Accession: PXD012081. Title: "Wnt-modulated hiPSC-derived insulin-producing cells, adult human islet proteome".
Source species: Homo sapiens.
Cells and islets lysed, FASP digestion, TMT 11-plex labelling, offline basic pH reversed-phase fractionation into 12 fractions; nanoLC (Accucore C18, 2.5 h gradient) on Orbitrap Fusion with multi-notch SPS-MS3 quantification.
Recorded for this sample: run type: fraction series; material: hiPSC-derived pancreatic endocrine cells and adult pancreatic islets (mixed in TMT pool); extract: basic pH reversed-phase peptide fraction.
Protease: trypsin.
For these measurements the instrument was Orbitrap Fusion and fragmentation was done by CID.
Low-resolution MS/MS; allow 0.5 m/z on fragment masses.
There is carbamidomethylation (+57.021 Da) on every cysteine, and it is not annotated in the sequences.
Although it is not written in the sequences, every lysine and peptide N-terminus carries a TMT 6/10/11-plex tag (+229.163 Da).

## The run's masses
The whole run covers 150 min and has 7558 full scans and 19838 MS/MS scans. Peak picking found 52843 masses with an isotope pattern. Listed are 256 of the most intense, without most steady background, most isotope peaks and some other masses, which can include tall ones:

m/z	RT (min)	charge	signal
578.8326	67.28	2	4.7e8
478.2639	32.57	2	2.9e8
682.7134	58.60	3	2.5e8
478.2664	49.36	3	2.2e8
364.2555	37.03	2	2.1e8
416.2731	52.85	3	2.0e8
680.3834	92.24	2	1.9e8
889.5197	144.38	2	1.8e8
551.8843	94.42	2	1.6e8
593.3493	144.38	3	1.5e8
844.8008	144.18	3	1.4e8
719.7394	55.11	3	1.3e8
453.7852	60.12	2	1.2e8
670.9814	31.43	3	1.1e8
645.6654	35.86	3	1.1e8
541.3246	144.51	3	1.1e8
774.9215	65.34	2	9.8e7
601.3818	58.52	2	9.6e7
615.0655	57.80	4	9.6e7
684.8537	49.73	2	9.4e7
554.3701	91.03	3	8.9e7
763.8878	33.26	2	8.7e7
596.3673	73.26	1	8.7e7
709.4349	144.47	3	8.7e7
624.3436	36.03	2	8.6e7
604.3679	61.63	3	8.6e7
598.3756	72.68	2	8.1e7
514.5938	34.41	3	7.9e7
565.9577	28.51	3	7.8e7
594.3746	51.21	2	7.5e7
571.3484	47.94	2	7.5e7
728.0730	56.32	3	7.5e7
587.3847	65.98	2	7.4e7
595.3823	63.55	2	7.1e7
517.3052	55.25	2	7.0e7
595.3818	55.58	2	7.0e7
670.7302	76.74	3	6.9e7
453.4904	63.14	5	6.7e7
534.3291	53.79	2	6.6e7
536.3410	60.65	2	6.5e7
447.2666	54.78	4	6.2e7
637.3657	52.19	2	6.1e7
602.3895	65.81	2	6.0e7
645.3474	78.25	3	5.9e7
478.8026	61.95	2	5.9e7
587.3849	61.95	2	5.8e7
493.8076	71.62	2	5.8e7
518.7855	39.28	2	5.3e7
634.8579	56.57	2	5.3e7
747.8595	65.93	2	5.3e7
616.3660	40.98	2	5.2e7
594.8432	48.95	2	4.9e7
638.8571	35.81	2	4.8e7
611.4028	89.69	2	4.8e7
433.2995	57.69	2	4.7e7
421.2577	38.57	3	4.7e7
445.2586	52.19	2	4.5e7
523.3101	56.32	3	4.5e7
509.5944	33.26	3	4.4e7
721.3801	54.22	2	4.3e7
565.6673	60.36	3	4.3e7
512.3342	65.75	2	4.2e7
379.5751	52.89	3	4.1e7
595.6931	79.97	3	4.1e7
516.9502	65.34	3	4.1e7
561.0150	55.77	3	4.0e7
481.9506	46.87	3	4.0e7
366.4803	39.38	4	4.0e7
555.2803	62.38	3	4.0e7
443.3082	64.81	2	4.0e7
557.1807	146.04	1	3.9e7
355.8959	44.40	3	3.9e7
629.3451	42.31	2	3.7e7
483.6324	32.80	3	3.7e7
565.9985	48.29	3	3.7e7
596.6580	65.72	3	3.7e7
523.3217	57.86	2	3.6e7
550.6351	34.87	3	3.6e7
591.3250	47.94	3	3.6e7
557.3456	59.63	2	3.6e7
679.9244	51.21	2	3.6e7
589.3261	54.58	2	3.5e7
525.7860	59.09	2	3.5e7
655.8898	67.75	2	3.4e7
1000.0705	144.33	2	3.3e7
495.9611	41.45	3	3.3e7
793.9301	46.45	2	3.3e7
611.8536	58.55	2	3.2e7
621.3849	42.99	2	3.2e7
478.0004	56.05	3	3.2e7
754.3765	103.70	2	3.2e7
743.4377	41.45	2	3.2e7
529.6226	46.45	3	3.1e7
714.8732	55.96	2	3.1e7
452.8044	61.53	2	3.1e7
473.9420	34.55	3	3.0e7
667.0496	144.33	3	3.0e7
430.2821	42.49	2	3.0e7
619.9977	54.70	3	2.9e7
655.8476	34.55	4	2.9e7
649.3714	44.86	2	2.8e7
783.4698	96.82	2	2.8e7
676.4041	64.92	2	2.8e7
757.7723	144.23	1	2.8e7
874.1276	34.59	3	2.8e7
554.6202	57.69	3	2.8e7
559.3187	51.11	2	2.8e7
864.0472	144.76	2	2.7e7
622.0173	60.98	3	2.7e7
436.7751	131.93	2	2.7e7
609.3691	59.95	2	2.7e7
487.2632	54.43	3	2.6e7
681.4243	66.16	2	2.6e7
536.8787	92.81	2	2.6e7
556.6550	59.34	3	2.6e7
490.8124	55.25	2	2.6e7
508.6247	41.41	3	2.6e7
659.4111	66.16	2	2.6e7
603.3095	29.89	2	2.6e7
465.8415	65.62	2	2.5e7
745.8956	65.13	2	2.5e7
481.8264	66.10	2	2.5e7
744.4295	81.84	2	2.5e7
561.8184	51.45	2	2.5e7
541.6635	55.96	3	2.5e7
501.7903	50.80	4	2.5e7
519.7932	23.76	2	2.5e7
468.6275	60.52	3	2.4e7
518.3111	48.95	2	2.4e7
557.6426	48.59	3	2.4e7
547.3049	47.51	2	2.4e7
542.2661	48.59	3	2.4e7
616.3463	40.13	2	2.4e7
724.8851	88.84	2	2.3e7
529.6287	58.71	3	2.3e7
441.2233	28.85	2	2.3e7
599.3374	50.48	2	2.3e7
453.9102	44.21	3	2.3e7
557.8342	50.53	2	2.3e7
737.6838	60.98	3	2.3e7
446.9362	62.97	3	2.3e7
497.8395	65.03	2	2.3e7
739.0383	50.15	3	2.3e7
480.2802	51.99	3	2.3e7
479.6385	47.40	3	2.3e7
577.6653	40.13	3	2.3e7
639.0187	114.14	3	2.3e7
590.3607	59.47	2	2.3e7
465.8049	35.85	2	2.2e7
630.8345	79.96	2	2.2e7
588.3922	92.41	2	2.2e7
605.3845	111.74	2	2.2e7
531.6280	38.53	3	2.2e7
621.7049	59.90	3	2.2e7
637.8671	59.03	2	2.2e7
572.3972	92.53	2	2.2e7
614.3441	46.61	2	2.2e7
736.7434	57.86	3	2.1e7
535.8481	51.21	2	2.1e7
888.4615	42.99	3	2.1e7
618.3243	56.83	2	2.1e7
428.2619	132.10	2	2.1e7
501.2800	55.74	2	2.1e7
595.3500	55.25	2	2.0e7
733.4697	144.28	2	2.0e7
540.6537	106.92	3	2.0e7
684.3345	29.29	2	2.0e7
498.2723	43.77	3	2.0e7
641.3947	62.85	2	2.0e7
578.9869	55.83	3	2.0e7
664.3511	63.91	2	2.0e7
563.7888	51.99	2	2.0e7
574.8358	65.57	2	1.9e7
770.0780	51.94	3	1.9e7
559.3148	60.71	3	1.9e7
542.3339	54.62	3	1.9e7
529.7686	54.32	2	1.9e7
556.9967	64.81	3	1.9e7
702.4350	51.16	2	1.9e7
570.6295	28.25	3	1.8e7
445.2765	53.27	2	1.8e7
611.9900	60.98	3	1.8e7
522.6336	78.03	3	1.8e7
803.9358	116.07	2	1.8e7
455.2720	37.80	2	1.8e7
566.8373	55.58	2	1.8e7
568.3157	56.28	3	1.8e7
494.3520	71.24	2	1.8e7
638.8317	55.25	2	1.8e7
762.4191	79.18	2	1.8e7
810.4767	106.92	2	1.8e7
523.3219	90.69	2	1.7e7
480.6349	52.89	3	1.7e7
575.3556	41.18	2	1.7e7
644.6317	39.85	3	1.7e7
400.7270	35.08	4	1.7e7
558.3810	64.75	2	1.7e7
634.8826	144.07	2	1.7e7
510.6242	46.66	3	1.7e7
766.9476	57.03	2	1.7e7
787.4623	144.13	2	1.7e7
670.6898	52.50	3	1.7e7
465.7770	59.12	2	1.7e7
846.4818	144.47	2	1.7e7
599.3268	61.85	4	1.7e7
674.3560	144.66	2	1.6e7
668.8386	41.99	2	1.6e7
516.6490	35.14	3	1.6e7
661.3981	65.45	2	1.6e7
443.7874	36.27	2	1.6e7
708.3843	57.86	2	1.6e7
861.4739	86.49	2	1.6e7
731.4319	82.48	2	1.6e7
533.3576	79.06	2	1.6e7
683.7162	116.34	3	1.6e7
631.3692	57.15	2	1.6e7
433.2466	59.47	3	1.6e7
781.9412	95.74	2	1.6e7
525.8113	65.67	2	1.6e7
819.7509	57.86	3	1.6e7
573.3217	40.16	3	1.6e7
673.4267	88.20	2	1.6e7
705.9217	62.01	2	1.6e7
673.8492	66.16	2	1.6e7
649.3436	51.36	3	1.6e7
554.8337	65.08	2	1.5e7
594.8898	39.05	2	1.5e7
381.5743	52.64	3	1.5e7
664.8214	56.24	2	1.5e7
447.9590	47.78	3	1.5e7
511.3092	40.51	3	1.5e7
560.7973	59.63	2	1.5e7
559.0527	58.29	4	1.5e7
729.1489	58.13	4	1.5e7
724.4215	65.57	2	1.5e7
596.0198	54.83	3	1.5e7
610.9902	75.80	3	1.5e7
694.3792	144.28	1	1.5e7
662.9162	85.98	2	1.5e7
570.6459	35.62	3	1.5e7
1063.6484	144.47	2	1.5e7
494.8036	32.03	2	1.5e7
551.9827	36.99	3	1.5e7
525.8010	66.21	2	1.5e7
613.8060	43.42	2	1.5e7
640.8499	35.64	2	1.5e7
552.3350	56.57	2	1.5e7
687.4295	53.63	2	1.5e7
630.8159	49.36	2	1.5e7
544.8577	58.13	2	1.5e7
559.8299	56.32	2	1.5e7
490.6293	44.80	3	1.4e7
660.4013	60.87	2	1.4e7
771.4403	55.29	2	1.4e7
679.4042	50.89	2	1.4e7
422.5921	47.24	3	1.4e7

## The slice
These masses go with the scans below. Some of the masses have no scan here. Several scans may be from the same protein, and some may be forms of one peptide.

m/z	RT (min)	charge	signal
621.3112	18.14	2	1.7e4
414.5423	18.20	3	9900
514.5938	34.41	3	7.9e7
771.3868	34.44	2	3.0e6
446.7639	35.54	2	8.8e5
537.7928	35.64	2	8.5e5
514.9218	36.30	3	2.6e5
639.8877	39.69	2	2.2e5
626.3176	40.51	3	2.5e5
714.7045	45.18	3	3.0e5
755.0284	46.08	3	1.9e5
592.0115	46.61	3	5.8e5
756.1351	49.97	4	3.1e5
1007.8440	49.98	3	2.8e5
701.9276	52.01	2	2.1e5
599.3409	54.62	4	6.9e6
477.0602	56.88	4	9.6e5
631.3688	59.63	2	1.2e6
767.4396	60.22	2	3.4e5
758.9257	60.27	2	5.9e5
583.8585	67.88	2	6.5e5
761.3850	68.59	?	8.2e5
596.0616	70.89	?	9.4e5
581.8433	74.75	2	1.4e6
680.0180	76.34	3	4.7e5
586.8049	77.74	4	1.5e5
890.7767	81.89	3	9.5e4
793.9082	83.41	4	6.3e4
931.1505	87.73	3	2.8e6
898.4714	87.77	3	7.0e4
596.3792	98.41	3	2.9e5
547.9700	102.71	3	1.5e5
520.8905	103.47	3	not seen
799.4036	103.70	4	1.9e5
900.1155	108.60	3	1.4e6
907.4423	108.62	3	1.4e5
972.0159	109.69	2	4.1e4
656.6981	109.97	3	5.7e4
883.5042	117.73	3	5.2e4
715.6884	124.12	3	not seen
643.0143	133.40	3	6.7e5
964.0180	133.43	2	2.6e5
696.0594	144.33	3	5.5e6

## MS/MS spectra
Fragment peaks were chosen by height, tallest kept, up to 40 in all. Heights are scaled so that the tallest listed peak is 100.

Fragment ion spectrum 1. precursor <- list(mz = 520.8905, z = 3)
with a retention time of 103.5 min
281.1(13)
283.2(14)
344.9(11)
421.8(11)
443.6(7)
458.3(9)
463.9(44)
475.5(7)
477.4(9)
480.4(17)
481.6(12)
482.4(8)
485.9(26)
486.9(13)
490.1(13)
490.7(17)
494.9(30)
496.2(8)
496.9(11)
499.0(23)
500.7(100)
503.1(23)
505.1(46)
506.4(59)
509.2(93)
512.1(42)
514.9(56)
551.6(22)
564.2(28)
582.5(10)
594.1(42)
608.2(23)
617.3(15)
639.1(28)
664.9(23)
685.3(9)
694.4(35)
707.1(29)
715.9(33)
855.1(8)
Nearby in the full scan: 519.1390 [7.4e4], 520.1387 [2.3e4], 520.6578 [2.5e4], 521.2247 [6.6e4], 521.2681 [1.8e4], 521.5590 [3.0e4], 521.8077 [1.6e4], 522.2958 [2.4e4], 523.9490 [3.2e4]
Candidates, best first: no confident match

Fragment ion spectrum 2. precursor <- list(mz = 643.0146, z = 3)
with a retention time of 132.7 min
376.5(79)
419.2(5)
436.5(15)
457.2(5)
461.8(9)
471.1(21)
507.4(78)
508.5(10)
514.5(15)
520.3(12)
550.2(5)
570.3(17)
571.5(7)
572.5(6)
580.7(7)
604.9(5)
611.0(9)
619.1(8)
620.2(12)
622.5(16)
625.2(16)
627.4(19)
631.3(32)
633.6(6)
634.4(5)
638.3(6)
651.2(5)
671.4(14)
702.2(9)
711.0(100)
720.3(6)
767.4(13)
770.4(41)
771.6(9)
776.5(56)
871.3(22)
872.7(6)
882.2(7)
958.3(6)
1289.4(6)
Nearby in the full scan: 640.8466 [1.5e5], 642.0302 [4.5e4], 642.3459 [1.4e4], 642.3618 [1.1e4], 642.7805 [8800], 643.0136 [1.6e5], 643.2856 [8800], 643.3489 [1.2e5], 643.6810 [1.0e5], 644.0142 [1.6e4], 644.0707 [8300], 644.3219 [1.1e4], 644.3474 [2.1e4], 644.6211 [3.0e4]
Candidates, best first:
1) NLLTVTSSDEMMK (confidence 99%)
From: DNA-dependent protein kinase catalytic subunit (PRKDC, P78527)
Explained peaks:
y1 +K: 376.5
y2 +M: 507.4
y3 +M: 638.3
y4 +E: 767.4
y5 +D: 882.2
b2 +NL: 457.2
b3 +L: 570.3
b4 +T: 671.4
b5 +V: 770.4
b6 +T: 871.3
b6^2+: 436.5
b7 +S: 958.3
b9^2+ +SD: 580.7
b10 +E: 1289.4
b11^2+ +M: 711.0
b12^2+ +M: 776.5
b7-H2O^2+: 471.1
b8-H2O^2+: 514.5
b11-H2O^2+: 702.2
y2 isotope: 508.5
b3 isotope: 571.5
b5 isotope: 771.6

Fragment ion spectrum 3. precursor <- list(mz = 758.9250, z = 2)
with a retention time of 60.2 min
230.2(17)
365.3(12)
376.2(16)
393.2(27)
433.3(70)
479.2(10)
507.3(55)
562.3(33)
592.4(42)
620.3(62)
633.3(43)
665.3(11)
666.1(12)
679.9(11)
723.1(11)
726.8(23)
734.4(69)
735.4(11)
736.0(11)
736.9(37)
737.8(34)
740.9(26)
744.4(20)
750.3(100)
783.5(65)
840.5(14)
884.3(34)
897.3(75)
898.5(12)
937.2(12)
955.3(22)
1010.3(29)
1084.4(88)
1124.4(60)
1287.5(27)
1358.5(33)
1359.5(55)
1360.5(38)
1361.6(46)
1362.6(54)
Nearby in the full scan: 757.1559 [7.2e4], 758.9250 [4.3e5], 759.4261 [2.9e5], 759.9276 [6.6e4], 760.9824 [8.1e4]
Candidates, best first:
1) YNLYTAEGK (confidence 99%)
From: Activating signal cointegrator 1 complex subunit 1 (ASCC1, Q8N9N2)
Explained peaks:
y1 +K: 376.2
y2 +G: 433.3
y3 +E: 562.3
y4 +A: 633.3
y5 +T: 734.4
y6 +Y: 897.3
y7 +L: 1010.3
y8 +N: 1124.4
b1 +Y: 393.2
b2 +N: 507.3
b3 +L: 620.3
b4 +Y: 783.5
b5 +T: 884.3
b6 +A: 955.3
b7 +E: 1084.4
a1: 365.3
a2: 479.2
a3: 592.4
y5 isotope: 735.4

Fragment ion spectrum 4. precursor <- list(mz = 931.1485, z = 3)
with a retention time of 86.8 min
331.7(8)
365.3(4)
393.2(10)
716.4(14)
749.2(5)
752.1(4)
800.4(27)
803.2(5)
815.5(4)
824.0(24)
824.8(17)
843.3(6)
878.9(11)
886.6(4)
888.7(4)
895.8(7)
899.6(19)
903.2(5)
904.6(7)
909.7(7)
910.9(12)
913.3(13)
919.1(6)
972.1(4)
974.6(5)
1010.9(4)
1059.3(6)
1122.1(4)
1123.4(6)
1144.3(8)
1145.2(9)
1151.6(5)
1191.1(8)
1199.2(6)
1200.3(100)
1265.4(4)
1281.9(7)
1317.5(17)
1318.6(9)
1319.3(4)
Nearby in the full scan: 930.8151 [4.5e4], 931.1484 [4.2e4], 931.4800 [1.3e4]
Candidates, best first: no confident match

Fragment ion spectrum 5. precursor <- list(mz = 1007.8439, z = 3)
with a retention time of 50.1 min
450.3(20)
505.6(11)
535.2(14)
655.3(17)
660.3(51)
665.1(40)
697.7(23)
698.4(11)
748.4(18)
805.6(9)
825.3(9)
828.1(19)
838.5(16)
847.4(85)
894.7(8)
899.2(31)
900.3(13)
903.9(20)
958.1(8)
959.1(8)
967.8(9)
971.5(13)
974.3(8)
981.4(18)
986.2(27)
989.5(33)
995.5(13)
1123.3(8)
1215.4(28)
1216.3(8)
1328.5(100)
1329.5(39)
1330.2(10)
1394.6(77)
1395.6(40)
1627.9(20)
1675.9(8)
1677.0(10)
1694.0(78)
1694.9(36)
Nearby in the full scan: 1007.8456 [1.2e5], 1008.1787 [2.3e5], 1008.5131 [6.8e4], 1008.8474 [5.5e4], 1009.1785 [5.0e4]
Candidates, best first:
1) SSQQPAASTQLPTTPSSNPSGLNQHTR (confidence 99%)
From: Peptide-N(4)-(N-acetyl-beta-glucosaminyl)asparagine amidase (NGLY1, Q96IV0)
Explained peaks:
y5: 655.3
y7 +GL: 825.3
y9^2+ +PS: 505.6
y10 +N: 1123.3
y13 +PSS: 1394.6
y13^2+: 697.7
y14^2+ +T: 748.4
y16 +PT: 1694.0
y16^2+: 847.4
y17^2+ +L: 903.9
y18^2+ +Q: 967.8
b4: 660.3
b6 +PA: 828.1
b7 +A: 899.2
b7^2+: 450.3
b8 +S: 986.2
b10 +TQ: 1215.4
b11 +L: 1328.5
b14 +PTT: 1627.9
y16-H2O^2+: 838.5
y17-H2O^2+: 894.7
y18-H2O^2+: 959.1
b14-H2O^2+: 805.6
a8: 958.1
b7 isotope: 900.3
b10 isotope: 1216.3
b11 isotope: 1329.5
y13 isotope: 1395.6
y16 isotope: 1694.9

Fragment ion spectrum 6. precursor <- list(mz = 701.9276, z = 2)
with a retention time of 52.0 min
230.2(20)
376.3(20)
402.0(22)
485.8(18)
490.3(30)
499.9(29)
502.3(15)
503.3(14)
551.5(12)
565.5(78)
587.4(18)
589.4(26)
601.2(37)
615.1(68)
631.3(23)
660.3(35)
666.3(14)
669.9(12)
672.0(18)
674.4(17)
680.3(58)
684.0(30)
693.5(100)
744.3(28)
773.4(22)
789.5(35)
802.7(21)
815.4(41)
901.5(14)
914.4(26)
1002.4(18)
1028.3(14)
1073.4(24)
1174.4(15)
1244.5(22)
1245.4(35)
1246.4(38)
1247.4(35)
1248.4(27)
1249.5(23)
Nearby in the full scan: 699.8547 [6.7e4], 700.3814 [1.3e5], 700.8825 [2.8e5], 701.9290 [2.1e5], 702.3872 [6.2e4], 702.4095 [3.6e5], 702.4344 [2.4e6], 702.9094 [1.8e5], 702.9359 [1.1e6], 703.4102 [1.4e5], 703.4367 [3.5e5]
Candidates, best first:
1) ISVLTVADTVR (confidence 65%)
2) none of these (confidence 35%)
From: VWFA and cache domain-containing protein 1 (CACHD1, Q5VU97), if the peptide is right
Explained peaks:
y4: 490.3
y6 +VA: 660.3
y7-NH3: 744.3

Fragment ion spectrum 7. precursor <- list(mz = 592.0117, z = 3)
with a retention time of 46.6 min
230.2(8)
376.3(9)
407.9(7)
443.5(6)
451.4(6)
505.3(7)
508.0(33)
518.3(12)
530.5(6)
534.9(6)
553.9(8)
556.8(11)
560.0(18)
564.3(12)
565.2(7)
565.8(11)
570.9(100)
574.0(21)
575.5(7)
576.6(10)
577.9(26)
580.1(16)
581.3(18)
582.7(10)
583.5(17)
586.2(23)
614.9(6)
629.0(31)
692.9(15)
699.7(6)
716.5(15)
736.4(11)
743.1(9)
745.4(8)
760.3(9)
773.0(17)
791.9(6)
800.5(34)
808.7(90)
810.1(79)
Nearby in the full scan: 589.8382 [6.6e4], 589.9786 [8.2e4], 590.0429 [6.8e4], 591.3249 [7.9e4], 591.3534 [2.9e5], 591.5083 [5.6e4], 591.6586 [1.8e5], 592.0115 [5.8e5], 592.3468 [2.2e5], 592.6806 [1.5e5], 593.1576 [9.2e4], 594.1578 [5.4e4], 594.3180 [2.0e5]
Candidates, best first:
1) LNKAEIEQSQR (confidence 99%)
From: Ras-related protein Rab-28 (RAB28, P51157)
Explained peaks:
y4: 518.3
y6 +IE: 760.3
y10^2+: 716.5
b3^2+ +LNK: 407.9
b4^2+ +A: 443.5
b5^2+ +E: 508.0
b6^2+ +I: 564.3
b7^2+ +E: 629.0
b8^2+ +Q: 692.9
b9^2+ +S: 736.4
b10^2+ +Q: 800.5
parent-H2O^3+: 586.2

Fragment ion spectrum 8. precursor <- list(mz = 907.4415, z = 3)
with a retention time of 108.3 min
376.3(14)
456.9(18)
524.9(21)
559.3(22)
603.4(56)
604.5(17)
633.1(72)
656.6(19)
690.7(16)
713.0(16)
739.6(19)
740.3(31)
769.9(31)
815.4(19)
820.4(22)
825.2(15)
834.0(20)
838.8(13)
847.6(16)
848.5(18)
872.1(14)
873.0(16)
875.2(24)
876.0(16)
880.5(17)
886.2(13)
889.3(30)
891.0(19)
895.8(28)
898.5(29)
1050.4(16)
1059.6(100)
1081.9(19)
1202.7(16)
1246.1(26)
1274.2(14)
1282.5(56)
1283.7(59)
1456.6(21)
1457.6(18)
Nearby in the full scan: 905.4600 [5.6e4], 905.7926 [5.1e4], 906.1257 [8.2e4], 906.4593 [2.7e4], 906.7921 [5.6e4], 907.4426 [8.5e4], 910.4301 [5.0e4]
Candidates, best first:
1) SLEYCSTASIDSENPPDLNK, carrying a sodium ion in place of a proton (+21.982 Da) at an undetermined site (confidence 40%)
2) none of these (confidence 60%)
From: DNA-dependent protein kinase catalytic subunit (PRKDC, P78527), if the peptide is right
Explained peaks:
y1 +K: 376.3
y3 +LN: 603.4
y5 +PD: 815.4
y6^2+ +P: 456.9
y9^2+ +SE[+21.9819]N: 633.1
y10^2+ +D: 690.7
y17^2+: 1081.9
y19^2+ +LE: 1202.7
b3 +SLE: 559.3
b11: 1456.6
b17^2+: 1059.6
b13-H2O^2+: 838.8
b14-H2O^2+: 895.8
b17-H2O^2+: 1050.4
y3 isotope: 604.5
b11 isotope: 1457.6

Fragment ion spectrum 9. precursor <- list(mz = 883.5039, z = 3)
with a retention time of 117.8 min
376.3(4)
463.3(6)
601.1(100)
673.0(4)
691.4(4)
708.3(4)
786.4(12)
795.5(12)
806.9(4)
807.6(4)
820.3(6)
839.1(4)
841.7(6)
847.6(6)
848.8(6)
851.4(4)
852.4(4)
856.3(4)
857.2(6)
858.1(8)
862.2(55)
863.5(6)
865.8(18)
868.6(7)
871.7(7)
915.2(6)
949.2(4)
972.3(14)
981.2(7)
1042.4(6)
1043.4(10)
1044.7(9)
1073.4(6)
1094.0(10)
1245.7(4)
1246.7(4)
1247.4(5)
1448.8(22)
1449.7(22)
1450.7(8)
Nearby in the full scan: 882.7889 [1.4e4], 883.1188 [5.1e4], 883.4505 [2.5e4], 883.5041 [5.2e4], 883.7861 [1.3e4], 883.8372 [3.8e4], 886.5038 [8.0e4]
Candidates, best first:
1) LGINKTDPSTLTEEEVSK (confidence 90%)
From: Monofunctional C1-tetrahydrofolate synthase, mitochondrial (MTHFD1L, Q6UB35)
Explained peaks:
y1 +K: 376.3
y2 +S: 463.3
y4 +EV: 691.4
y5 +E: 820.3
y11: 1448.8
b7^2+: 601.1
b13^2+: 915.2
b16^2+ +EEV: 1094.0
y9-H2O: 1246.7
y11 isotope: 1449.7

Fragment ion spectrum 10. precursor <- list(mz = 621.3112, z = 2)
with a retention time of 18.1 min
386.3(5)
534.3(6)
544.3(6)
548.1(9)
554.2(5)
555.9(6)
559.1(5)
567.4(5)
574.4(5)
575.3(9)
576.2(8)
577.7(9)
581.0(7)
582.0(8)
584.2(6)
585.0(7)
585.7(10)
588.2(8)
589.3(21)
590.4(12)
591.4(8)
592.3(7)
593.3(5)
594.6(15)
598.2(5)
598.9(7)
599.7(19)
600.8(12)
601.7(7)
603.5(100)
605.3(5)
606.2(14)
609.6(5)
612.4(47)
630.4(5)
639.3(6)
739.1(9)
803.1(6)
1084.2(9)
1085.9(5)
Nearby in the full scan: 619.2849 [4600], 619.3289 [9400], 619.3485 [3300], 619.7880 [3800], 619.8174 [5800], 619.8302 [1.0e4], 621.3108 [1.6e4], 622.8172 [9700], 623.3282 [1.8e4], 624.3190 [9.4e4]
Candidates, best first:
1) GTCPASYTR (confidence 90%)
From: Isoform 12 of Sorbin and SH3 domain-containing protein 1 (SORBS1, Q9BX66-12)
Explained peaks:
b3 +GTC: 548.1
parent-H2O^2+: 612.4

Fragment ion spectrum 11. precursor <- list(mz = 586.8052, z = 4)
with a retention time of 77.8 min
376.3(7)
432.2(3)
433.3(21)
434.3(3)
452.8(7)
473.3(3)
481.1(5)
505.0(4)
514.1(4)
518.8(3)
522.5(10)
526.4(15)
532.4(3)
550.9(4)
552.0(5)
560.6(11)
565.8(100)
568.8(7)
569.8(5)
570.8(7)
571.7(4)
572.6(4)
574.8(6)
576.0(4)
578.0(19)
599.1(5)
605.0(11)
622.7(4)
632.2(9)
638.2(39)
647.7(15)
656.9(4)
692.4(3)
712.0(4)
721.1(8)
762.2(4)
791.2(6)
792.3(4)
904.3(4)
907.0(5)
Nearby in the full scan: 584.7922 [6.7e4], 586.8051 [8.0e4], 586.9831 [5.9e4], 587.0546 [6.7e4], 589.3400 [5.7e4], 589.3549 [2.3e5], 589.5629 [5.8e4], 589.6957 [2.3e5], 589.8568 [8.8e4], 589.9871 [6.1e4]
Candidates, best first:
1) ADMEDLM[+15.9949]SSKDDVGK (confidence 98%)
From: Myosin-10 (MYH10, P35580)
Explained peaks:
y1 +K: 376.3
y2 +G: 433.3
y3 +V: 532.4
y8^2+: 647.7
y9^2+ +M[+15.9949]: 721.1
b5: 791.2
b6 +L: 904.3
b7^2+ +M[+15.9949]: 526.4
b12^2+: 907.0
y6^2+ or b8-H2O^2+: 560.6
y2 isotope: 434.3
b5 isotope: 792.3

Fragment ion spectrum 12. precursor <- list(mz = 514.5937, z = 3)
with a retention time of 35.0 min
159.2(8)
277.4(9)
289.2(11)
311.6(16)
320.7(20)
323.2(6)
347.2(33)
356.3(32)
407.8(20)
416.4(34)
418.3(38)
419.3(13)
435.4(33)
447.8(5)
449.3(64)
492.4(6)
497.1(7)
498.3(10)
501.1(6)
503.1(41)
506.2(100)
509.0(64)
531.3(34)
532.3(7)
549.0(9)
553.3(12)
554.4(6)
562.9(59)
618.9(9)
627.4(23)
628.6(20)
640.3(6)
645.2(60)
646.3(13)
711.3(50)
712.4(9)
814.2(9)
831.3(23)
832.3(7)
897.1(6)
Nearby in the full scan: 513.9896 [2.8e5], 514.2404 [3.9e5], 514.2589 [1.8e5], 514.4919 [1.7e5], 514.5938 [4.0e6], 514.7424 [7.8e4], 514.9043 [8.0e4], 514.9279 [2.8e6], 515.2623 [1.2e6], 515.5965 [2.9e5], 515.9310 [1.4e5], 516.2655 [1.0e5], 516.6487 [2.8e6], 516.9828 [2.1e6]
Candidates, best first:
1) HGESAWNLENR (confidence 99%)
From: Phosphoglycerate mutase 1 (PGAM1, P18669)
Explained peaks:
y2 +NR: 289.2
y3 +E: 418.3
y4 +L: 531.3
y5 +N: 645.2
y5^2+: 323.2
y6^2+ +W: 416.4
b3 +HGE: 553.3
b3^2+: 277.4
b4 +S: 640.3
b4^2+: 320.7
b5 +A: 711.3
b5^2+: 356.3
b6^2+ +W: 449.3
b7^2+ +N: 506.2
b8^2+ +L: 562.9
b9^2+ +E: 627.4
b5-H2O^2+: 347.2
parent-H2O^3+: 509.0
imm(W): 159.2
y3 isotope: 419.3
y4 isotope: 532.3
y5 isotope: 646.3
b5 isotope: 712.4

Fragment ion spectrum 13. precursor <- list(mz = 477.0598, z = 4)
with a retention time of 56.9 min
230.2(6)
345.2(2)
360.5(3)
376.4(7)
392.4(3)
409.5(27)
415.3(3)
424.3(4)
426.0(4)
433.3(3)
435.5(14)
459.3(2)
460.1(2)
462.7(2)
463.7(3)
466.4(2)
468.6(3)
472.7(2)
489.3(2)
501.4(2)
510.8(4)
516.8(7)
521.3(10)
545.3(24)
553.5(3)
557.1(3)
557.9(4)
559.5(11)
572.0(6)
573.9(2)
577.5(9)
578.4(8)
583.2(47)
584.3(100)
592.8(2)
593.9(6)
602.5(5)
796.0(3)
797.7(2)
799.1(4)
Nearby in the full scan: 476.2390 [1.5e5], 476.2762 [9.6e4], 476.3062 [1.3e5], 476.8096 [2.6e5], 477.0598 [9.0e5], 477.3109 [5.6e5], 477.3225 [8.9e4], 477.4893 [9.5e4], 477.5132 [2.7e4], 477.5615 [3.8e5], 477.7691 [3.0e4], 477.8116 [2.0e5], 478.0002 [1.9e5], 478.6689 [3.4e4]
Candidates, best first:
1) DKDKELLK (confidence 95%)
From: Ubiquitin-like domain-containing CTD phosphatase 1 (UBLCP1, Q8WVY7)
Explained peaks:
y1 +K: 376.4
y2 +L: 489.3
y5^2+ +KEL: 545.3
y7^3+ +KD: 521.3
b1 +D: 345.2
b3^2+ +KD: 409.5
b5^3+ +KE: 435.5
y3-H2O: 584.3

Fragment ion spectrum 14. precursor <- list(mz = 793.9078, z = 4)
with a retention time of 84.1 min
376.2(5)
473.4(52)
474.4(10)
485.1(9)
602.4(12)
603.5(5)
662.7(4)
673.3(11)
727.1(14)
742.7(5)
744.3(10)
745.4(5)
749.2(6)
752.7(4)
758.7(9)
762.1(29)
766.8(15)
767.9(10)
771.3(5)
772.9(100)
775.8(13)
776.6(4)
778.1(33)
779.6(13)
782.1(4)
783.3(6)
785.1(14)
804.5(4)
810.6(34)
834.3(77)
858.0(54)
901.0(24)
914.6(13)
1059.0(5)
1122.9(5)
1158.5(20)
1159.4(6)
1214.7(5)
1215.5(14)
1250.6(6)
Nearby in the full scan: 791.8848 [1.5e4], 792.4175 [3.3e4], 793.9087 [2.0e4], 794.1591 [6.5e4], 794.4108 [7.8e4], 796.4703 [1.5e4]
Candidates, best first:
1) KAAAPAPEEEMDECEQALAAEPK (confidence 99%)
From: Elongation factor 1-gamma (EEF1G, P26641)
Explained peaks:
y1 +K: 376.2
y2 +P: 473.4
y3 +E: 602.4
y5 +AA: 744.3
b6^2+: 485.1
b9^2+ +PEE: 662.7
b10^2+ +E: 727.1
b13^2+ +MDE: 914.6
b15^2+ +CE: 1059.0
b16^2+ +Q: 1122.9
b17^2+ +A: 1158.5
b18^2+ +L: 1215.5
b19^2+ +A: 1250.6
y4 or y10^2+: 673.3
y2 isotope: 474.4
y3 isotope: 603.5
y5 isotope: 745.4

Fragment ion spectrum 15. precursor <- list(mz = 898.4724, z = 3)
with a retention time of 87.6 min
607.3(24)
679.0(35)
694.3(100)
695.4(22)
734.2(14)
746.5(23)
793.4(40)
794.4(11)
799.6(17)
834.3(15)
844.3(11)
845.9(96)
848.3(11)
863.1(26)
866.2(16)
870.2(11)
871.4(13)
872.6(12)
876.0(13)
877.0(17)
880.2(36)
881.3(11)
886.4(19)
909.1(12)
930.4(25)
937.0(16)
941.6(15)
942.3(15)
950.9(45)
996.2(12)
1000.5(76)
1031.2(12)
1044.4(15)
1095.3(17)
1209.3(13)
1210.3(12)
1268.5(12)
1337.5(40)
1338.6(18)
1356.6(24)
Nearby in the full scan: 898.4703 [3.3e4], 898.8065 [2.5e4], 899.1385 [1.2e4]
Candidates, best first:
1) LGTNMYSVNQPVETHVSGSSK (confidence 99%)
From: Protein OSCP1 (OSCP1, Q8WVF1)
Explained peaks:
y4: 607.3
y5 +S: 694.3
y6 +V: 793.4
y7 +H: 930.4
y11: 1356.6
y11^2+: 679.0
b10: 1337.5
b15^2+: 950.9
b16^2+ +V: 1000.5
b17^2+ +S: 1044.4
y5 isotope: 695.4
y6 isotope: 794.4
b10 isotope: 1338.6

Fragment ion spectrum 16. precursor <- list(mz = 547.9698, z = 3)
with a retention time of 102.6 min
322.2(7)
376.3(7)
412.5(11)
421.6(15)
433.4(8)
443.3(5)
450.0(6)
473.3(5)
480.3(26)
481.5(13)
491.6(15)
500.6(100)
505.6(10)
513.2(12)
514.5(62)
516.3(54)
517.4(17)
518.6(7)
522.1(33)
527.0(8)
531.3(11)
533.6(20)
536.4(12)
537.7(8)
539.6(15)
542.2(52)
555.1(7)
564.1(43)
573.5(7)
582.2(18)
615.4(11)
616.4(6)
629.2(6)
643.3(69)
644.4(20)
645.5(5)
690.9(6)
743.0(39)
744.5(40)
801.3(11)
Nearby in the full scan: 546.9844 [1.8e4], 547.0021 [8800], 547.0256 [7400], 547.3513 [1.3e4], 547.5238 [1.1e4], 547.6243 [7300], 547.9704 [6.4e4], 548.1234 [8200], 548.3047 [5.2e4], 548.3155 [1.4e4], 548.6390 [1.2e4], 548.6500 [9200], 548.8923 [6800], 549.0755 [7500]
Candidates, best first:
1) LHYPTGEVPFPR (confidence 99%)
From: DENN domain-containing protein 4C (DENND4C, Q5VZ89)
Explained peaks:
y4: 516.3
y5 +V: 615.4
y6 +E: 744.5
y9^2+ +PTG: 500.6
y10^2+ +Y: 582.2
b2 +LH: 480.3
b3 +Y: 643.3
b3^2+: 322.2
b6^2+ +PTG: 450.0
b7^2+ +E: 514.5
b8^2+ +V: 564.1
parent-H2O^3+: 542.2
y4 isotope: 517.4
b3 isotope: 644.4

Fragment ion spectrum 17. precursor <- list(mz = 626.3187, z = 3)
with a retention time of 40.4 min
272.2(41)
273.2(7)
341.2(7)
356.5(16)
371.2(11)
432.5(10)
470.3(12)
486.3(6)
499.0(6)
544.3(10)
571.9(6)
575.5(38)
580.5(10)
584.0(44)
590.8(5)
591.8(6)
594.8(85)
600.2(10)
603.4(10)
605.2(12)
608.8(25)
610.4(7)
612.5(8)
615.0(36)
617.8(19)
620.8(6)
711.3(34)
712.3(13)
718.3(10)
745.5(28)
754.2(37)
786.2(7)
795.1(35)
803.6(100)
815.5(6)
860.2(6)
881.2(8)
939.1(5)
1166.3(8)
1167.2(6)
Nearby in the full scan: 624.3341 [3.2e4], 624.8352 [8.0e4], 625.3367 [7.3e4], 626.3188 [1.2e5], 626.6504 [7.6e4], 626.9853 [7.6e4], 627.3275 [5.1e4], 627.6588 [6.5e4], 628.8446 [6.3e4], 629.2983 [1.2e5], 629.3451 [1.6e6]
Candidates, best first:
1) GSGISSYGNNPQDVPR (confidence 99%)
From: Ectonucleoside triphosphate diphosphohydrolase 3 (ENTPD3, O75355)
Explained peaks:
y2 +PR: 272.2
y3 +V: 371.2
y4 +D: 486.3
y6 +PQ: 711.3
y6^2+: 356.5
y8^2+ +NN: 470.3
y9^2+ +G: 499.0
y10^2+ +Y: 580.5
b4: 544.3
b6 +SS: 718.3
b10^2+: 584.0
b13^2+ +PQD: 754.2
b14^2+ +V: 803.6
y11-H2O^2+: 615.0
a5: 603.4
y6 isotope: 712.3

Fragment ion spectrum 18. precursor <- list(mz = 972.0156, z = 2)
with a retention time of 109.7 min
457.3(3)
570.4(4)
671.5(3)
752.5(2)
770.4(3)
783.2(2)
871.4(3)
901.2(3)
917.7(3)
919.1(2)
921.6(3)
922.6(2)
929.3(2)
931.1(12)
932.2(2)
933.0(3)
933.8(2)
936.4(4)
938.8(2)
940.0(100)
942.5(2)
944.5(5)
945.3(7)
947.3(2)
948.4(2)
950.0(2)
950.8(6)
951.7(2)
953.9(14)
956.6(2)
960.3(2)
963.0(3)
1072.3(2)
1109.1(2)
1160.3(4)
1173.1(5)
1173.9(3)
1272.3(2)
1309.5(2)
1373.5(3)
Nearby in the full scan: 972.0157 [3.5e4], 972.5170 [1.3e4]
Against scan 2, this peptide measures about 15.99 Da heavier. Shared peaks include scan 2's b2, b3, b4, b5 and b6. Shifted by that mass: scan 2's y4 to 783.2.
Candidates, best first:
1) NLLTVTSSDEM[+15.9949]MK (confidence 55%)
2) NLLTVTSSDEMM[+15.9949]K (confidence 35%)
From: DNA-dependent protein kinase catalytic subunit (PRKDC, P78527)
Explained peaks for the first candidate:
y4: 783.2
y10: 1373.5
b2 +NL: 457.3
b3 +L: 570.4
b4 +T: 671.5
b5 +V: 770.4
b6 +T: 871.4
b5-H2O: 752.5
parent-H2O^2+: 963.0

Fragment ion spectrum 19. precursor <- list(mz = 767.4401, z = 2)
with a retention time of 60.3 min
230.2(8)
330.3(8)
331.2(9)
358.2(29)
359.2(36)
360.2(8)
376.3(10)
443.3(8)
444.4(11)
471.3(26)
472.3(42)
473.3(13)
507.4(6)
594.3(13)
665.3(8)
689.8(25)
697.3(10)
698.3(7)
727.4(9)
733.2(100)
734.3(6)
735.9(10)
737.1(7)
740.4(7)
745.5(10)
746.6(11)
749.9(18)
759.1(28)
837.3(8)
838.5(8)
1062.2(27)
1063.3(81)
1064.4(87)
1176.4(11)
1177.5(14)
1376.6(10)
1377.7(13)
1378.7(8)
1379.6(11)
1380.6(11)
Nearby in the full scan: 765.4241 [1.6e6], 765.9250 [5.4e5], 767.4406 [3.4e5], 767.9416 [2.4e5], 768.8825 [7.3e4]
Candidates, best first:
1) QIPQ[+0.9840]ATASMK (confidence 85%)
2) Q[+0.9840]IPQATASMK (confidence 10%)
From: D-3-phosphoglycerate dehydrogenase (PHGDH, O43175)
Explained peaks for the first candidate:
y1 +K: 376.3
y2 +M: 507.4
y3 +S: 594.3
y4 +A: 665.3
y6 +AT: 837.3
y8 +PQ[+0.9840]: 1063.3
y9 +I: 1176.4
b1 +Q: 358.2
b2 +I: 471.3
b4 +PQ[+0.9840]: 697.3
y1-NH3: 359.2
a1: 330.3
a2: 443.3
a5: 740.4
y1-NH3 isotope: 360.2

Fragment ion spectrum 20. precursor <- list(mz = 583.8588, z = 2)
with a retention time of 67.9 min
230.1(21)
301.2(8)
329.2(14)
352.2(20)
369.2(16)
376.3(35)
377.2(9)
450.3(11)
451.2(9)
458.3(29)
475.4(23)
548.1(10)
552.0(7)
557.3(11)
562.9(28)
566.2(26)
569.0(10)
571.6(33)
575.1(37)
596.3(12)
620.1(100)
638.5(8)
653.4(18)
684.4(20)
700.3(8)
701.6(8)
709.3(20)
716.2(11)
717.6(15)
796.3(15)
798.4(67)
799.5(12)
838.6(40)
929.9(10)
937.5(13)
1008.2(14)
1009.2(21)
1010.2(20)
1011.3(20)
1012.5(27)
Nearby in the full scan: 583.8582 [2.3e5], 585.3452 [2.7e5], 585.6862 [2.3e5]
Candidates, best first:
1) VEILNPPR (confidence 99%)
From: Ubiquitin-like domain-containing CTD phosphatase 1 (UBLCP1, Q8WVY7)
Explained peaks:
y3 +PPR: 369.2
y5 +LN: 596.3
y6 +I: 709.3
y7 +E: 838.6
b1 +V: 329.2
b2 +E: 458.3
b3 +I: 571.6
b4 +L: 684.4
b5 +N: 798.4
y3-NH3: 352.2
a1: 301.2
parent-H2O^2+: 575.1
b5 isotope: 799.5

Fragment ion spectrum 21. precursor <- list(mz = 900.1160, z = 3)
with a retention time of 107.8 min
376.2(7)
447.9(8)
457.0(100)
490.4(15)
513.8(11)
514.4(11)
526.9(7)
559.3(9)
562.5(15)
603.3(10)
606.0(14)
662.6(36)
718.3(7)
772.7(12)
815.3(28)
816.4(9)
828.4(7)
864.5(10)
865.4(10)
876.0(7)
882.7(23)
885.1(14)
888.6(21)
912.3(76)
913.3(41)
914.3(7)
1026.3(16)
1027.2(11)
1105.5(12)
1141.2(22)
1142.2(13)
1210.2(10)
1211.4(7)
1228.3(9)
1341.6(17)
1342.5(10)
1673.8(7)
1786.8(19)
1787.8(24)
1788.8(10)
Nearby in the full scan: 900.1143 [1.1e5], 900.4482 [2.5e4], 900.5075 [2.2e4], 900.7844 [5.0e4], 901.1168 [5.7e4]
Candidates, best first:
1) SLEYCSTASIDSENPPDLNK (confidence 99%)
From: DNA-dependent protein kinase catalytic subunit (PRKDC, P78527)
Explained peaks:
y1 +K: 376.2
y2 +N: 490.4
y3 +L: 603.3
y4 +D: 718.3
y6 +PP: 912.3
y6^2+: 457.0
y7 +N: 1026.3
y7^2+: 513.8
b3 +SLE: 559.3
b8: 1141.2
b9 +S: 1228.3
b10 +I: 1341.6
b12^2+ +DS: 772.7
b14 +EN: 1786.8
b18^2+: 1105.5
b5-H2O: 864.5
b10-H2O^2+: 662.6
b14-H2O^2+: 885.1
y5 or y13^2+: 815.3
y6 isotope: 913.3
y7 isotope: 1027.2
b8 isotope: 1142.2
b10 isotope: 1342.5
b14 isotope: 1787.8

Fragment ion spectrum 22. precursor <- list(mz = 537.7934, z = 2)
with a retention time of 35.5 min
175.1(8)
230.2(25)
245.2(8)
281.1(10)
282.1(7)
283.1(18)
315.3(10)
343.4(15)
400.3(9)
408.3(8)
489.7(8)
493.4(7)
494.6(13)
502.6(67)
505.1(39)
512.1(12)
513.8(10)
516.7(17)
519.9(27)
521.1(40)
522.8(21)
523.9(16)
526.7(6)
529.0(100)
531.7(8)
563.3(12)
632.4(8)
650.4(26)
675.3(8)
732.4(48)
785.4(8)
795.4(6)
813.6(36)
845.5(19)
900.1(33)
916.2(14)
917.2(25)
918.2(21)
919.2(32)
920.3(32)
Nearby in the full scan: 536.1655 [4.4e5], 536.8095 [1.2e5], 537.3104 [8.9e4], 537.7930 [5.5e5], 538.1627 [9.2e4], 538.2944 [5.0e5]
Candidates, best first:
1) LGYSYSR (confidence 99%)
From: EH domain-binding protein 1 (EHBP1, Q8NDI1)
Explained peaks:
y1 +R: 175.1
y4 +SYS: 512.1
y5 +Y: 675.3
y6 +G: 732.4
b1 +L: 343.4
b2 +G: 400.3
b3 +Y: 563.3
b4 +S: 650.4
b5 +Y: 813.6
y2-NH3: 245.2
y3-NH3: 408.3
b4-H2O: 632.4
b5-H2O: 795.4
a1: 315.3
parent-H2O^2+: 529.0

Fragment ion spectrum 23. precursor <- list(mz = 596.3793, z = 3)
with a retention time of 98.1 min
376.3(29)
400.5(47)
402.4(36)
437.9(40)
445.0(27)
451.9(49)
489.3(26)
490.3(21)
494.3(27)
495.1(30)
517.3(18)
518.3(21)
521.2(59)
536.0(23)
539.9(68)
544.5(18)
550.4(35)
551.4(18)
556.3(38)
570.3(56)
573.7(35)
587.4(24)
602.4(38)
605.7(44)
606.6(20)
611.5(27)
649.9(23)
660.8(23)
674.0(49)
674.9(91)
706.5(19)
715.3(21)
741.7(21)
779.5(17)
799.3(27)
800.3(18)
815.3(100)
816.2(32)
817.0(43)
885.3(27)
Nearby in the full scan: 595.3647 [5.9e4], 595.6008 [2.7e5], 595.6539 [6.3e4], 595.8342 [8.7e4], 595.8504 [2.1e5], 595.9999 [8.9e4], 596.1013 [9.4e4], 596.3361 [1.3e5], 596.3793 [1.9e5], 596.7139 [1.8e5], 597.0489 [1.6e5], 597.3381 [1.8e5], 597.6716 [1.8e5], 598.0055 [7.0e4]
Candidates, best first:
1) ESKVPADLLK (confidence 99%)
From: DNA-dependent protein kinase catalytic subunit (PRKDC, P78527)
Explained peaks:
y1 +K: 376.3
y2 +L: 489.3
y3 +L: 602.4
y9^2+: 715.3
b3^2+ +ESK: 402.4
b4^2+ +V: 451.9
b6^2+ +PA: 536.0
b8^2+ +DL: 649.9

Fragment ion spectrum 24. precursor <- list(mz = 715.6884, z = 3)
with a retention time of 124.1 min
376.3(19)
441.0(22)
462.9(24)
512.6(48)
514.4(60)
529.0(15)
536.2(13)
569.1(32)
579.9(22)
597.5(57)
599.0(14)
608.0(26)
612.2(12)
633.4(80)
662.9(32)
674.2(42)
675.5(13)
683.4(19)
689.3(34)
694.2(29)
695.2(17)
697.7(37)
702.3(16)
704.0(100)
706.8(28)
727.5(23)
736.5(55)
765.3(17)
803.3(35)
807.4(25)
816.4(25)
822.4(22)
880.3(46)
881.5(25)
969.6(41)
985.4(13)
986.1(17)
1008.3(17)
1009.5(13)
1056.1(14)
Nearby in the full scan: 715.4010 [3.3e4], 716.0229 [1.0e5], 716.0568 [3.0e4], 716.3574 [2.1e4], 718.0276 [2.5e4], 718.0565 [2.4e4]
Candidates, best first:
1) TFSSLGFSGTQECPELR (confidence 90%)
From: Cytochrome P450 20A1 (CYP20A1, Q6UW02)
Explained peaks:
y4: 514.4
y5 +C: 674.2
y6 +E: 803.3
b5: 765.3
b6 +G: 822.4
b7 +F: 969.6
b8^2+ +S: 529.0
b10^2+ +GT: 608.0
b12^2+ +QE: 736.5
b13^2+ +C: 816.4
b16^2+ +PEL: 986.1
y10-H2O^2+: 579.9
b10-H2O^2+: 599.0
b12-H2O^2+: 727.5
b13-H2O^2+: 807.4

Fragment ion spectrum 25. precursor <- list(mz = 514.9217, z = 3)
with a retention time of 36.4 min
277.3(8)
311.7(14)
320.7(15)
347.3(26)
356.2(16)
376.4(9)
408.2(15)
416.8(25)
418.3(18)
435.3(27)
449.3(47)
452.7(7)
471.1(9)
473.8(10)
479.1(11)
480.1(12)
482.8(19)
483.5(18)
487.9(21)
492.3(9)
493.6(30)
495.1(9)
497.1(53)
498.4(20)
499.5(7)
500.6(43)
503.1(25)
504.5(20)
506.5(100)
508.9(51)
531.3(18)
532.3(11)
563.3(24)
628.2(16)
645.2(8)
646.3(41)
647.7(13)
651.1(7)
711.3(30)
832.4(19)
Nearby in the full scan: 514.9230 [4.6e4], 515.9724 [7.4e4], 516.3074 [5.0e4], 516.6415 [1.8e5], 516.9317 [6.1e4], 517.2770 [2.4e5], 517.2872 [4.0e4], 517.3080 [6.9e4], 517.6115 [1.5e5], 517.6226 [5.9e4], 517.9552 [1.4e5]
Relative to scan 12, this peptide measures about 0.98 Da heavier. The peaks in common include that scan's b5, b5^2+, b6^2+, b7^2+, b8^2+, y3, y4 and y6^2+.
Candidates, best first:
1) HGESAWN[+0.9840]LENR (confidence 95%)
From: Phosphoglycerate mutase 1 (PGAM1, P18669)
Explained peaks:
y3 +ENR: 418.3
y4 +L: 531.3
y5 +N[+0.9840]: 646.3
y6 +W: 832.4
y6^2+: 416.8
b3^2+ +HGE: 277.3
b4^2+ +S: 320.7
b5 +A: 711.3
b5^2+: 356.2
b6^2+ +W: 449.3
b7^2+ +N[+0.9840]: 506.5
b8^2+ +L: 563.3
b5-H2O^2+: 347.3
parent-H2O^3+: 508.9

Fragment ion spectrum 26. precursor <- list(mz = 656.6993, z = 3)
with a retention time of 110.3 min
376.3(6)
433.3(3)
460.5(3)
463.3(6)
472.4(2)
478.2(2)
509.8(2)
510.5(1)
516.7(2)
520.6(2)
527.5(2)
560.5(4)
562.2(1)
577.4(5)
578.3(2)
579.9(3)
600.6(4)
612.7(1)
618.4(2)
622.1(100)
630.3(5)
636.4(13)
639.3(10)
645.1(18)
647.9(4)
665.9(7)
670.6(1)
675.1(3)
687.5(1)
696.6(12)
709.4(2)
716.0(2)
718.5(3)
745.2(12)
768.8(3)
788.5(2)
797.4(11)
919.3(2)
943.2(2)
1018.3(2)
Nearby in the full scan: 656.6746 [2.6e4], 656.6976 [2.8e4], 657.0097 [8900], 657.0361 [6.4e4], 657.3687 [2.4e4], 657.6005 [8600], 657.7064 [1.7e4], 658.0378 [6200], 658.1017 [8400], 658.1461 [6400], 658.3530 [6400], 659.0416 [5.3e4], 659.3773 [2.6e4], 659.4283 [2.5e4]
Candidates, best first:
1) DNSFLIVTGNTGSGK (confidence 90%)
From: Probable ATP-dependent RNA helicase DHX40 (DHX40, Q8IX18)
Explained peaks:
y1 +K: 376.3
y2 +G: 433.3
y4 +GS: 577.4
b7^2+: 509.8
b11^2+: 696.6
b9-H2O^2+: 579.9
b12-H2O^2+: 716.0
y4 isotope: 578.3

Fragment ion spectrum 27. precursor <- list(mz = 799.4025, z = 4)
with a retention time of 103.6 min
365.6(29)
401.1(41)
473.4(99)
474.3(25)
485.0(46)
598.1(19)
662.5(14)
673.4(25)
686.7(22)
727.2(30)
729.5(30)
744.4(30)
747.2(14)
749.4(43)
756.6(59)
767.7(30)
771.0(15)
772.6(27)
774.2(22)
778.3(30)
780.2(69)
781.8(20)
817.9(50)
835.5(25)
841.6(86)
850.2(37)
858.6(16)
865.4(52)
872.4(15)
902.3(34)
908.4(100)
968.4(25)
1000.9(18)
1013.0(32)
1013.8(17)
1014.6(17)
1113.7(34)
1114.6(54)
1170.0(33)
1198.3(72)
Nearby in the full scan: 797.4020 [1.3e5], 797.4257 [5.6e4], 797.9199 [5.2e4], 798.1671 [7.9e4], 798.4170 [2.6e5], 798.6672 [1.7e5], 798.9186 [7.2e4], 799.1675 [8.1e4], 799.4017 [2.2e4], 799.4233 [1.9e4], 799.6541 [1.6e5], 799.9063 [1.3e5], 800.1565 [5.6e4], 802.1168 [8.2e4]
Relative to scan 14, the neutral mass is about 21.98 Da heavier. Recurring here: that scan's b6^2+, b9^2+, b10^2+, y2 and y5.
Candidates, best first:
1) KAAAPAPEEEMDECEQALAAEPK with a sodium ion in place of a proton (+21.982 Da) (unlocalised) (confidence 90%)
From: Elongation factor 1-gamma (EEF1G, P26641)
Explained peaks:
y2 +PK: 473.4
y4 +AE: 673.4
y5 +A: 744.4
y11^2+: 749.4
y15^2+: 1000.9
y17^2+ +PE: 1113.7
y19^2+ +PA: 1198.3
b3 +KAA: 729.5
b3^2+: 365.6
b4^2+ +A: 401.1
b6 +PA: 968.4
b6^2+: 485.0
b8^2+ +PE: 598.1
b9^2+ +E: 662.5
b10^2+ +E: 727.2
b12^2+ +MD: 850.2
b17^2+: 1170.0
y2 isotope: 474.3

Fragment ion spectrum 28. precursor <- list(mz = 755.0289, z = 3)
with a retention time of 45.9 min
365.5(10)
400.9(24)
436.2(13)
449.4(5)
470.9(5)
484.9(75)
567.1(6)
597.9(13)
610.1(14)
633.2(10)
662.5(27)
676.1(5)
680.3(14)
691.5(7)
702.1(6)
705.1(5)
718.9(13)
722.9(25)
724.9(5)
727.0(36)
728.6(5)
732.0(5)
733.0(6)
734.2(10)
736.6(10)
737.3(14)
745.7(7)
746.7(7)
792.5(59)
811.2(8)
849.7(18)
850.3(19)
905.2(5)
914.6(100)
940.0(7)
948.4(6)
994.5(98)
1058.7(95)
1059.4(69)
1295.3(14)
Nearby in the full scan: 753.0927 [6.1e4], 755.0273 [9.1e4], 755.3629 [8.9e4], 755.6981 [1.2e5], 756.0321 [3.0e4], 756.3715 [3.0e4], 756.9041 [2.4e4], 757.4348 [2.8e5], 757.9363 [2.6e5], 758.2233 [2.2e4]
Relative to scan 14, the neutral mass is about 909.54 Da lighter. Recurring here: that scan's b6^2+, b9^2+, b10^2+, b13^2+ and b15^2+.
Candidates, best first:
1) KAAAPAPEEEMDECEQ (confidence 99%)
From: Elongation factor 1-gamma (EEF1G, P26641)
Explained peaks:
y3 +CEQ: 436.2
y5 +DE: 680.3
y6 +M: 811.2
y10: 1295.3
b3^2+ +KAA: 365.5
b4^2+ +A: 400.9
b5^2+ +P: 449.4
b6^2+ +A: 484.9
b8^2+ +PE: 597.9
b9^2+ +E: 662.5
b10^2+ +E: 727.0
b11^2+ +M: 792.5
b12^2+ +D: 850.3
b13^2+ +E: 914.6
b14^2+ +C: 994.5
b15^2+ +E: 1058.7

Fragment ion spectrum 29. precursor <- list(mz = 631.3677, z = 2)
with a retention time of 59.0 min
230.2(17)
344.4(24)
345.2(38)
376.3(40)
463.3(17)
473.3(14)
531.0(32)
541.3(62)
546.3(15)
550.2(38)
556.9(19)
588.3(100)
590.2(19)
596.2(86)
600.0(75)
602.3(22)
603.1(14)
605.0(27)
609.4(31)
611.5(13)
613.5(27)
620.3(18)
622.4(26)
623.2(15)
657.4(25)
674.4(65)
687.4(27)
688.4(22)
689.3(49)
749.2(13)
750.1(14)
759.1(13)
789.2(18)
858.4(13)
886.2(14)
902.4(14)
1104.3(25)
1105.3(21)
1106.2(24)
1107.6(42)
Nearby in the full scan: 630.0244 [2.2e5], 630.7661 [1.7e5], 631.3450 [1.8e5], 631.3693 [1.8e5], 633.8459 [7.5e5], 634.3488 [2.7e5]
Candidates, best first:
1) GWDQGLK (confidence 95%)
From: Peptidyl-prolyl cis-trans isomerase FKBP14 (FKBP14, Q9NWM8)
Explained peaks:
y1 +K: 376.3
y3 +GL: 546.3
y4 +Q: 674.4
b2 +GW: 473.3
b3 +D: 588.3
y4-NH3: 657.4
parent-H2O^2+: 622.4
parent-NH3^2+: 623.2

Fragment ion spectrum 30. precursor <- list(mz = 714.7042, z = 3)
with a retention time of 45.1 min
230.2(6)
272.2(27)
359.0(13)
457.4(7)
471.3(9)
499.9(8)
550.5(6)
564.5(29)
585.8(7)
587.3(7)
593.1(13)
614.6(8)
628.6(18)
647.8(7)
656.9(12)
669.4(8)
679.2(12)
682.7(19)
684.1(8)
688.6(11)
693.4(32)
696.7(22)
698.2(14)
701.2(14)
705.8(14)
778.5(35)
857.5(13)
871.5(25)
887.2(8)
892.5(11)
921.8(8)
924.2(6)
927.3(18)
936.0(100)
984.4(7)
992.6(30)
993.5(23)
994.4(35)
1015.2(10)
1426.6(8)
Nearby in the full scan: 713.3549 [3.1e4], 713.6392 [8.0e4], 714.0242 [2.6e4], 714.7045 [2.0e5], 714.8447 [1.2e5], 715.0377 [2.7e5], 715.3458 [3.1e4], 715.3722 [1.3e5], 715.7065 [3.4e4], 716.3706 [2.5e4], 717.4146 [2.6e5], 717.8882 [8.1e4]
Candidates, best first:
1) EKPGAGEGAGENWEPR (confidence 99%)
From: Chondroitin sulfate synthase 2 (CHPF, Q8IZ52)
Explained peaks:
y2 +PR: 272.2
y4 +WE: 587.3
y5 +N: 701.2
y7 +GE: 887.2
y9 +GA: 1015.2
y14: 1426.6
y15^2+ +K: 892.5
b1 +E: 359.0
b6^2+: 499.9
b7^2+ +E: 564.5
b8^2+ +G: 593.1
b9^2+ +A: 628.6
b10^2+ +G: 656.9
b12^2+ +EN: 778.5
b13^2+ +W: 871.5
b14^2+ +E: 936.0
b15^2+ +P: 984.4
y5-NH3: 684.1
b2-H2O: 698.2
b5-NH3: 924.2
b10-H2O^2+: 647.8
b5^2+ or y8-NH3^2+: 471.3
b14-NH3^2+ or b14-H2O^2+: 927.3

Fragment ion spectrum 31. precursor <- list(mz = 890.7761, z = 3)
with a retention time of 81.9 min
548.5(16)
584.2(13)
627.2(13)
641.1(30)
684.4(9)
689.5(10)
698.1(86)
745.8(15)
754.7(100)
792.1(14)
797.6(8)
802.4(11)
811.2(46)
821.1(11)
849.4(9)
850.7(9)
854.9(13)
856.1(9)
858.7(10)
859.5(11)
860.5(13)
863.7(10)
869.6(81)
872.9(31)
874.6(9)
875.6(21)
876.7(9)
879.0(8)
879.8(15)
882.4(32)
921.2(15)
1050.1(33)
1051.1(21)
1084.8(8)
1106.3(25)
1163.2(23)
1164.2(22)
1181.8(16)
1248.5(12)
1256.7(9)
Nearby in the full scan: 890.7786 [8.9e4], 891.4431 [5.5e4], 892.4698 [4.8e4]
Candidates, best first:
1) KYSEEANNLIEECEQAER (confidence 99%)
From: ERO1-like protein alpha (ERO1A, Q96HE7)
Explained peaks:
y6: 792.1
y7 +E: 921.2
y8 +E: 1050.1
y9 +I: 1163.2
b8^2+: 698.1
b9^2+ +L: 754.7
b10^2+ +I: 811.2
b11^2+ +E: 875.6
b14^2+ +ECE: 1084.8
b17^2+ +QAE: 1248.5
y8 isotope: 1051.1

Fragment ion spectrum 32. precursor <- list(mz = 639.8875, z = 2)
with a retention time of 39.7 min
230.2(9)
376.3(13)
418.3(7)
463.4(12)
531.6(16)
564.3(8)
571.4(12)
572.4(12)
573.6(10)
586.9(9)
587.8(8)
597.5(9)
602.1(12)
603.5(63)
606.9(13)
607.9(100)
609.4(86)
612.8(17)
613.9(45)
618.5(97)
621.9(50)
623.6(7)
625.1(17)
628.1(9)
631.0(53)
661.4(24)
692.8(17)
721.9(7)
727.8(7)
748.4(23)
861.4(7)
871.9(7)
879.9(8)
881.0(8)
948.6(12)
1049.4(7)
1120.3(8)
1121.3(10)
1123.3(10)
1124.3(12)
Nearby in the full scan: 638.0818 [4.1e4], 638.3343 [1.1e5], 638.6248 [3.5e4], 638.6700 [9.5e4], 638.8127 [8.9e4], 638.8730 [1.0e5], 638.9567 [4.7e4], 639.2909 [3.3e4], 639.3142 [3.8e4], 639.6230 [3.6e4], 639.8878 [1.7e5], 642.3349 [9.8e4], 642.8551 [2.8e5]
Candidates, best first:
1) TSLSPTSK (confidence 99%)
From: EH domain-binding protein 1 (EHBP1, Q8NDI1)
Explained peaks:
y1 +K: 376.3
y2 +S: 463.4
y3 +T: 564.3
y4 +P: 661.4
y5 +S: 748.4
y7 +SL: 948.6
b2 +TS: 418.3
b4 +LS: 618.5
parent-H2O^2+: 631.0

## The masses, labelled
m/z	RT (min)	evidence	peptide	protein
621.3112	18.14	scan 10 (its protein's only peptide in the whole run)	GTCPASYTR	SORBS1 (rests on one peptide)
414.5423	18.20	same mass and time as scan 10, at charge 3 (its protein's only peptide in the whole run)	GTCPASYTR	SORBS1 (rests on one peptide)
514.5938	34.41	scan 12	HGESAWNLENR	PGAM1
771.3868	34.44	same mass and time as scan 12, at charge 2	HGESAWNLENR	PGAM1
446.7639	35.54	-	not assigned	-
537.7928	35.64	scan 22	LGYSYSR	EHBP1
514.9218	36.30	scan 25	HGESAWN[+0.9840]LENR	PGAM1
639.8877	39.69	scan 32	TSLSPTSK	EHBP1
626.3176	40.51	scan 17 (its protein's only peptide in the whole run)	GSGISSYGNNPQDVPR	ENTPD3 (rests on one peptide)
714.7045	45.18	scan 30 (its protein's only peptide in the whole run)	EKPGAGEGAGENWEPR	CHPF (rests on one peptide)
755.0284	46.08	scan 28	KAAAPAPEEEMDECEQ	EEF1G
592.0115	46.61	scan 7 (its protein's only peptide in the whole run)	LNKAEIEQSQR	RAB28 (rests on one peptide)
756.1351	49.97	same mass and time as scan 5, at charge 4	SSQQPAASTQLPTTPSSNPSGLNQHTR	NGLY1
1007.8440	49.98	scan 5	SSQQPAASTQLPTTPSSNPSGLNQHTR	NGLY1
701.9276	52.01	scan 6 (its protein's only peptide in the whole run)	ISVLTVADTVR (uncertain)	CACHD1, if the peptide is right (rests on one peptide)
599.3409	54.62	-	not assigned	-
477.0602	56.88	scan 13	DKDKELLK	UBLCP1
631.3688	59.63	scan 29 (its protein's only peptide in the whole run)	GWDQGLK	FKBP14 (rests on one peptide)
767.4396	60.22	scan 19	QIPQ[+0.9840]ATASMK (site uncertain)	PHGDH
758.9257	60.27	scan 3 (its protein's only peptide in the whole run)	YNLYTAEGK	ASCC1 (rests on one peptide)
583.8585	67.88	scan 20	VEILNPPR	UBLCP1
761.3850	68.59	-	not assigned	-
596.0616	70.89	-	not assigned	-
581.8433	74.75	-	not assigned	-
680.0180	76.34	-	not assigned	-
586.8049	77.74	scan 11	ADMEDLM[+15.9949]SSKDDVGK	MYH10
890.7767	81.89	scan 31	KYSEEANNLIEECEQAER	ERO1A
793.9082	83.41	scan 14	KAAAPAPEEEMDECEQALAAEPK	EEF1G
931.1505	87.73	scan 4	not assigned	-
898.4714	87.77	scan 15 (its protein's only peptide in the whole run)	LGTNMYSVNQPVETHVSGSSK	OSCP1 (rests on one peptide)
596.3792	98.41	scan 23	ESKVPADLLK	PRKDC
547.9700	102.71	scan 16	LHYPTGEVPFPR	DENND4C
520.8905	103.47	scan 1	not assigned	-
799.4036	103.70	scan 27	KAAAPAPEEEMDECEQALAAEPK plus a sodium ion in place of a proton (+21.982 Da), site not determined	EEF1G
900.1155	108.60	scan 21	SLEYCSTASIDSENPPDLNK	PRKDC
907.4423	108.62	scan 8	SLEYCSTASIDSENPPDLNK with a sodium ion in place of a proton (+21.982 Da) (unlocalised) (only a guess)	PRKDC, if the peptide is right
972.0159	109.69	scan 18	NLLTVTSSDEM[+15.9949]MK (site uncertain)	PRKDC
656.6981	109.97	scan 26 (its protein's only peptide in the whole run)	DNSFLIVTGNTGSGK	DHX40 (rests on one peptide)
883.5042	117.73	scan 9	LGINKTDPSTLTEEEVSK	MTHFD1L
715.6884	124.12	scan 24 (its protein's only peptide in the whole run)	TFSSLGFSGTQECPELR	CYP20A1 (rests on one peptide)
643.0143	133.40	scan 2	NLLTVTSSDEMMK	PRKDC
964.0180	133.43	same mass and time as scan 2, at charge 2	NLLTVTSSDEMMK	PRKDC
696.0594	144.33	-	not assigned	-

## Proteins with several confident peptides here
- Scans 2, 18, 21 and 23: 3 peptides of DNA-dependent protein kinase catalytic subunit (PRKDC, P78527). These scans cover residues 869-881, 3010-3029 and 3875-3884 of its 4128 residues. Scan 8 may belong here too.
- Scans 13 and 20: 2 peptides of Ubiquitin-like domain-containing CTD phosphatase 1 (UBLCP1, Q8WVY7). These scans cover residues 127-134 and 279-286 of its 318 residues.
- Scans 14, 27 and 28: 2 peptides of Elongation factor 1-gamma (EEF1G, P26641). These scans cover residues 253-275 of its 437 residues.
- Scans 22 and 32: 2 peptides of EH domain-binding protein 1 (EHBP1, Q8NDI1). These scans cover residues 756-770 of its 1231 residues.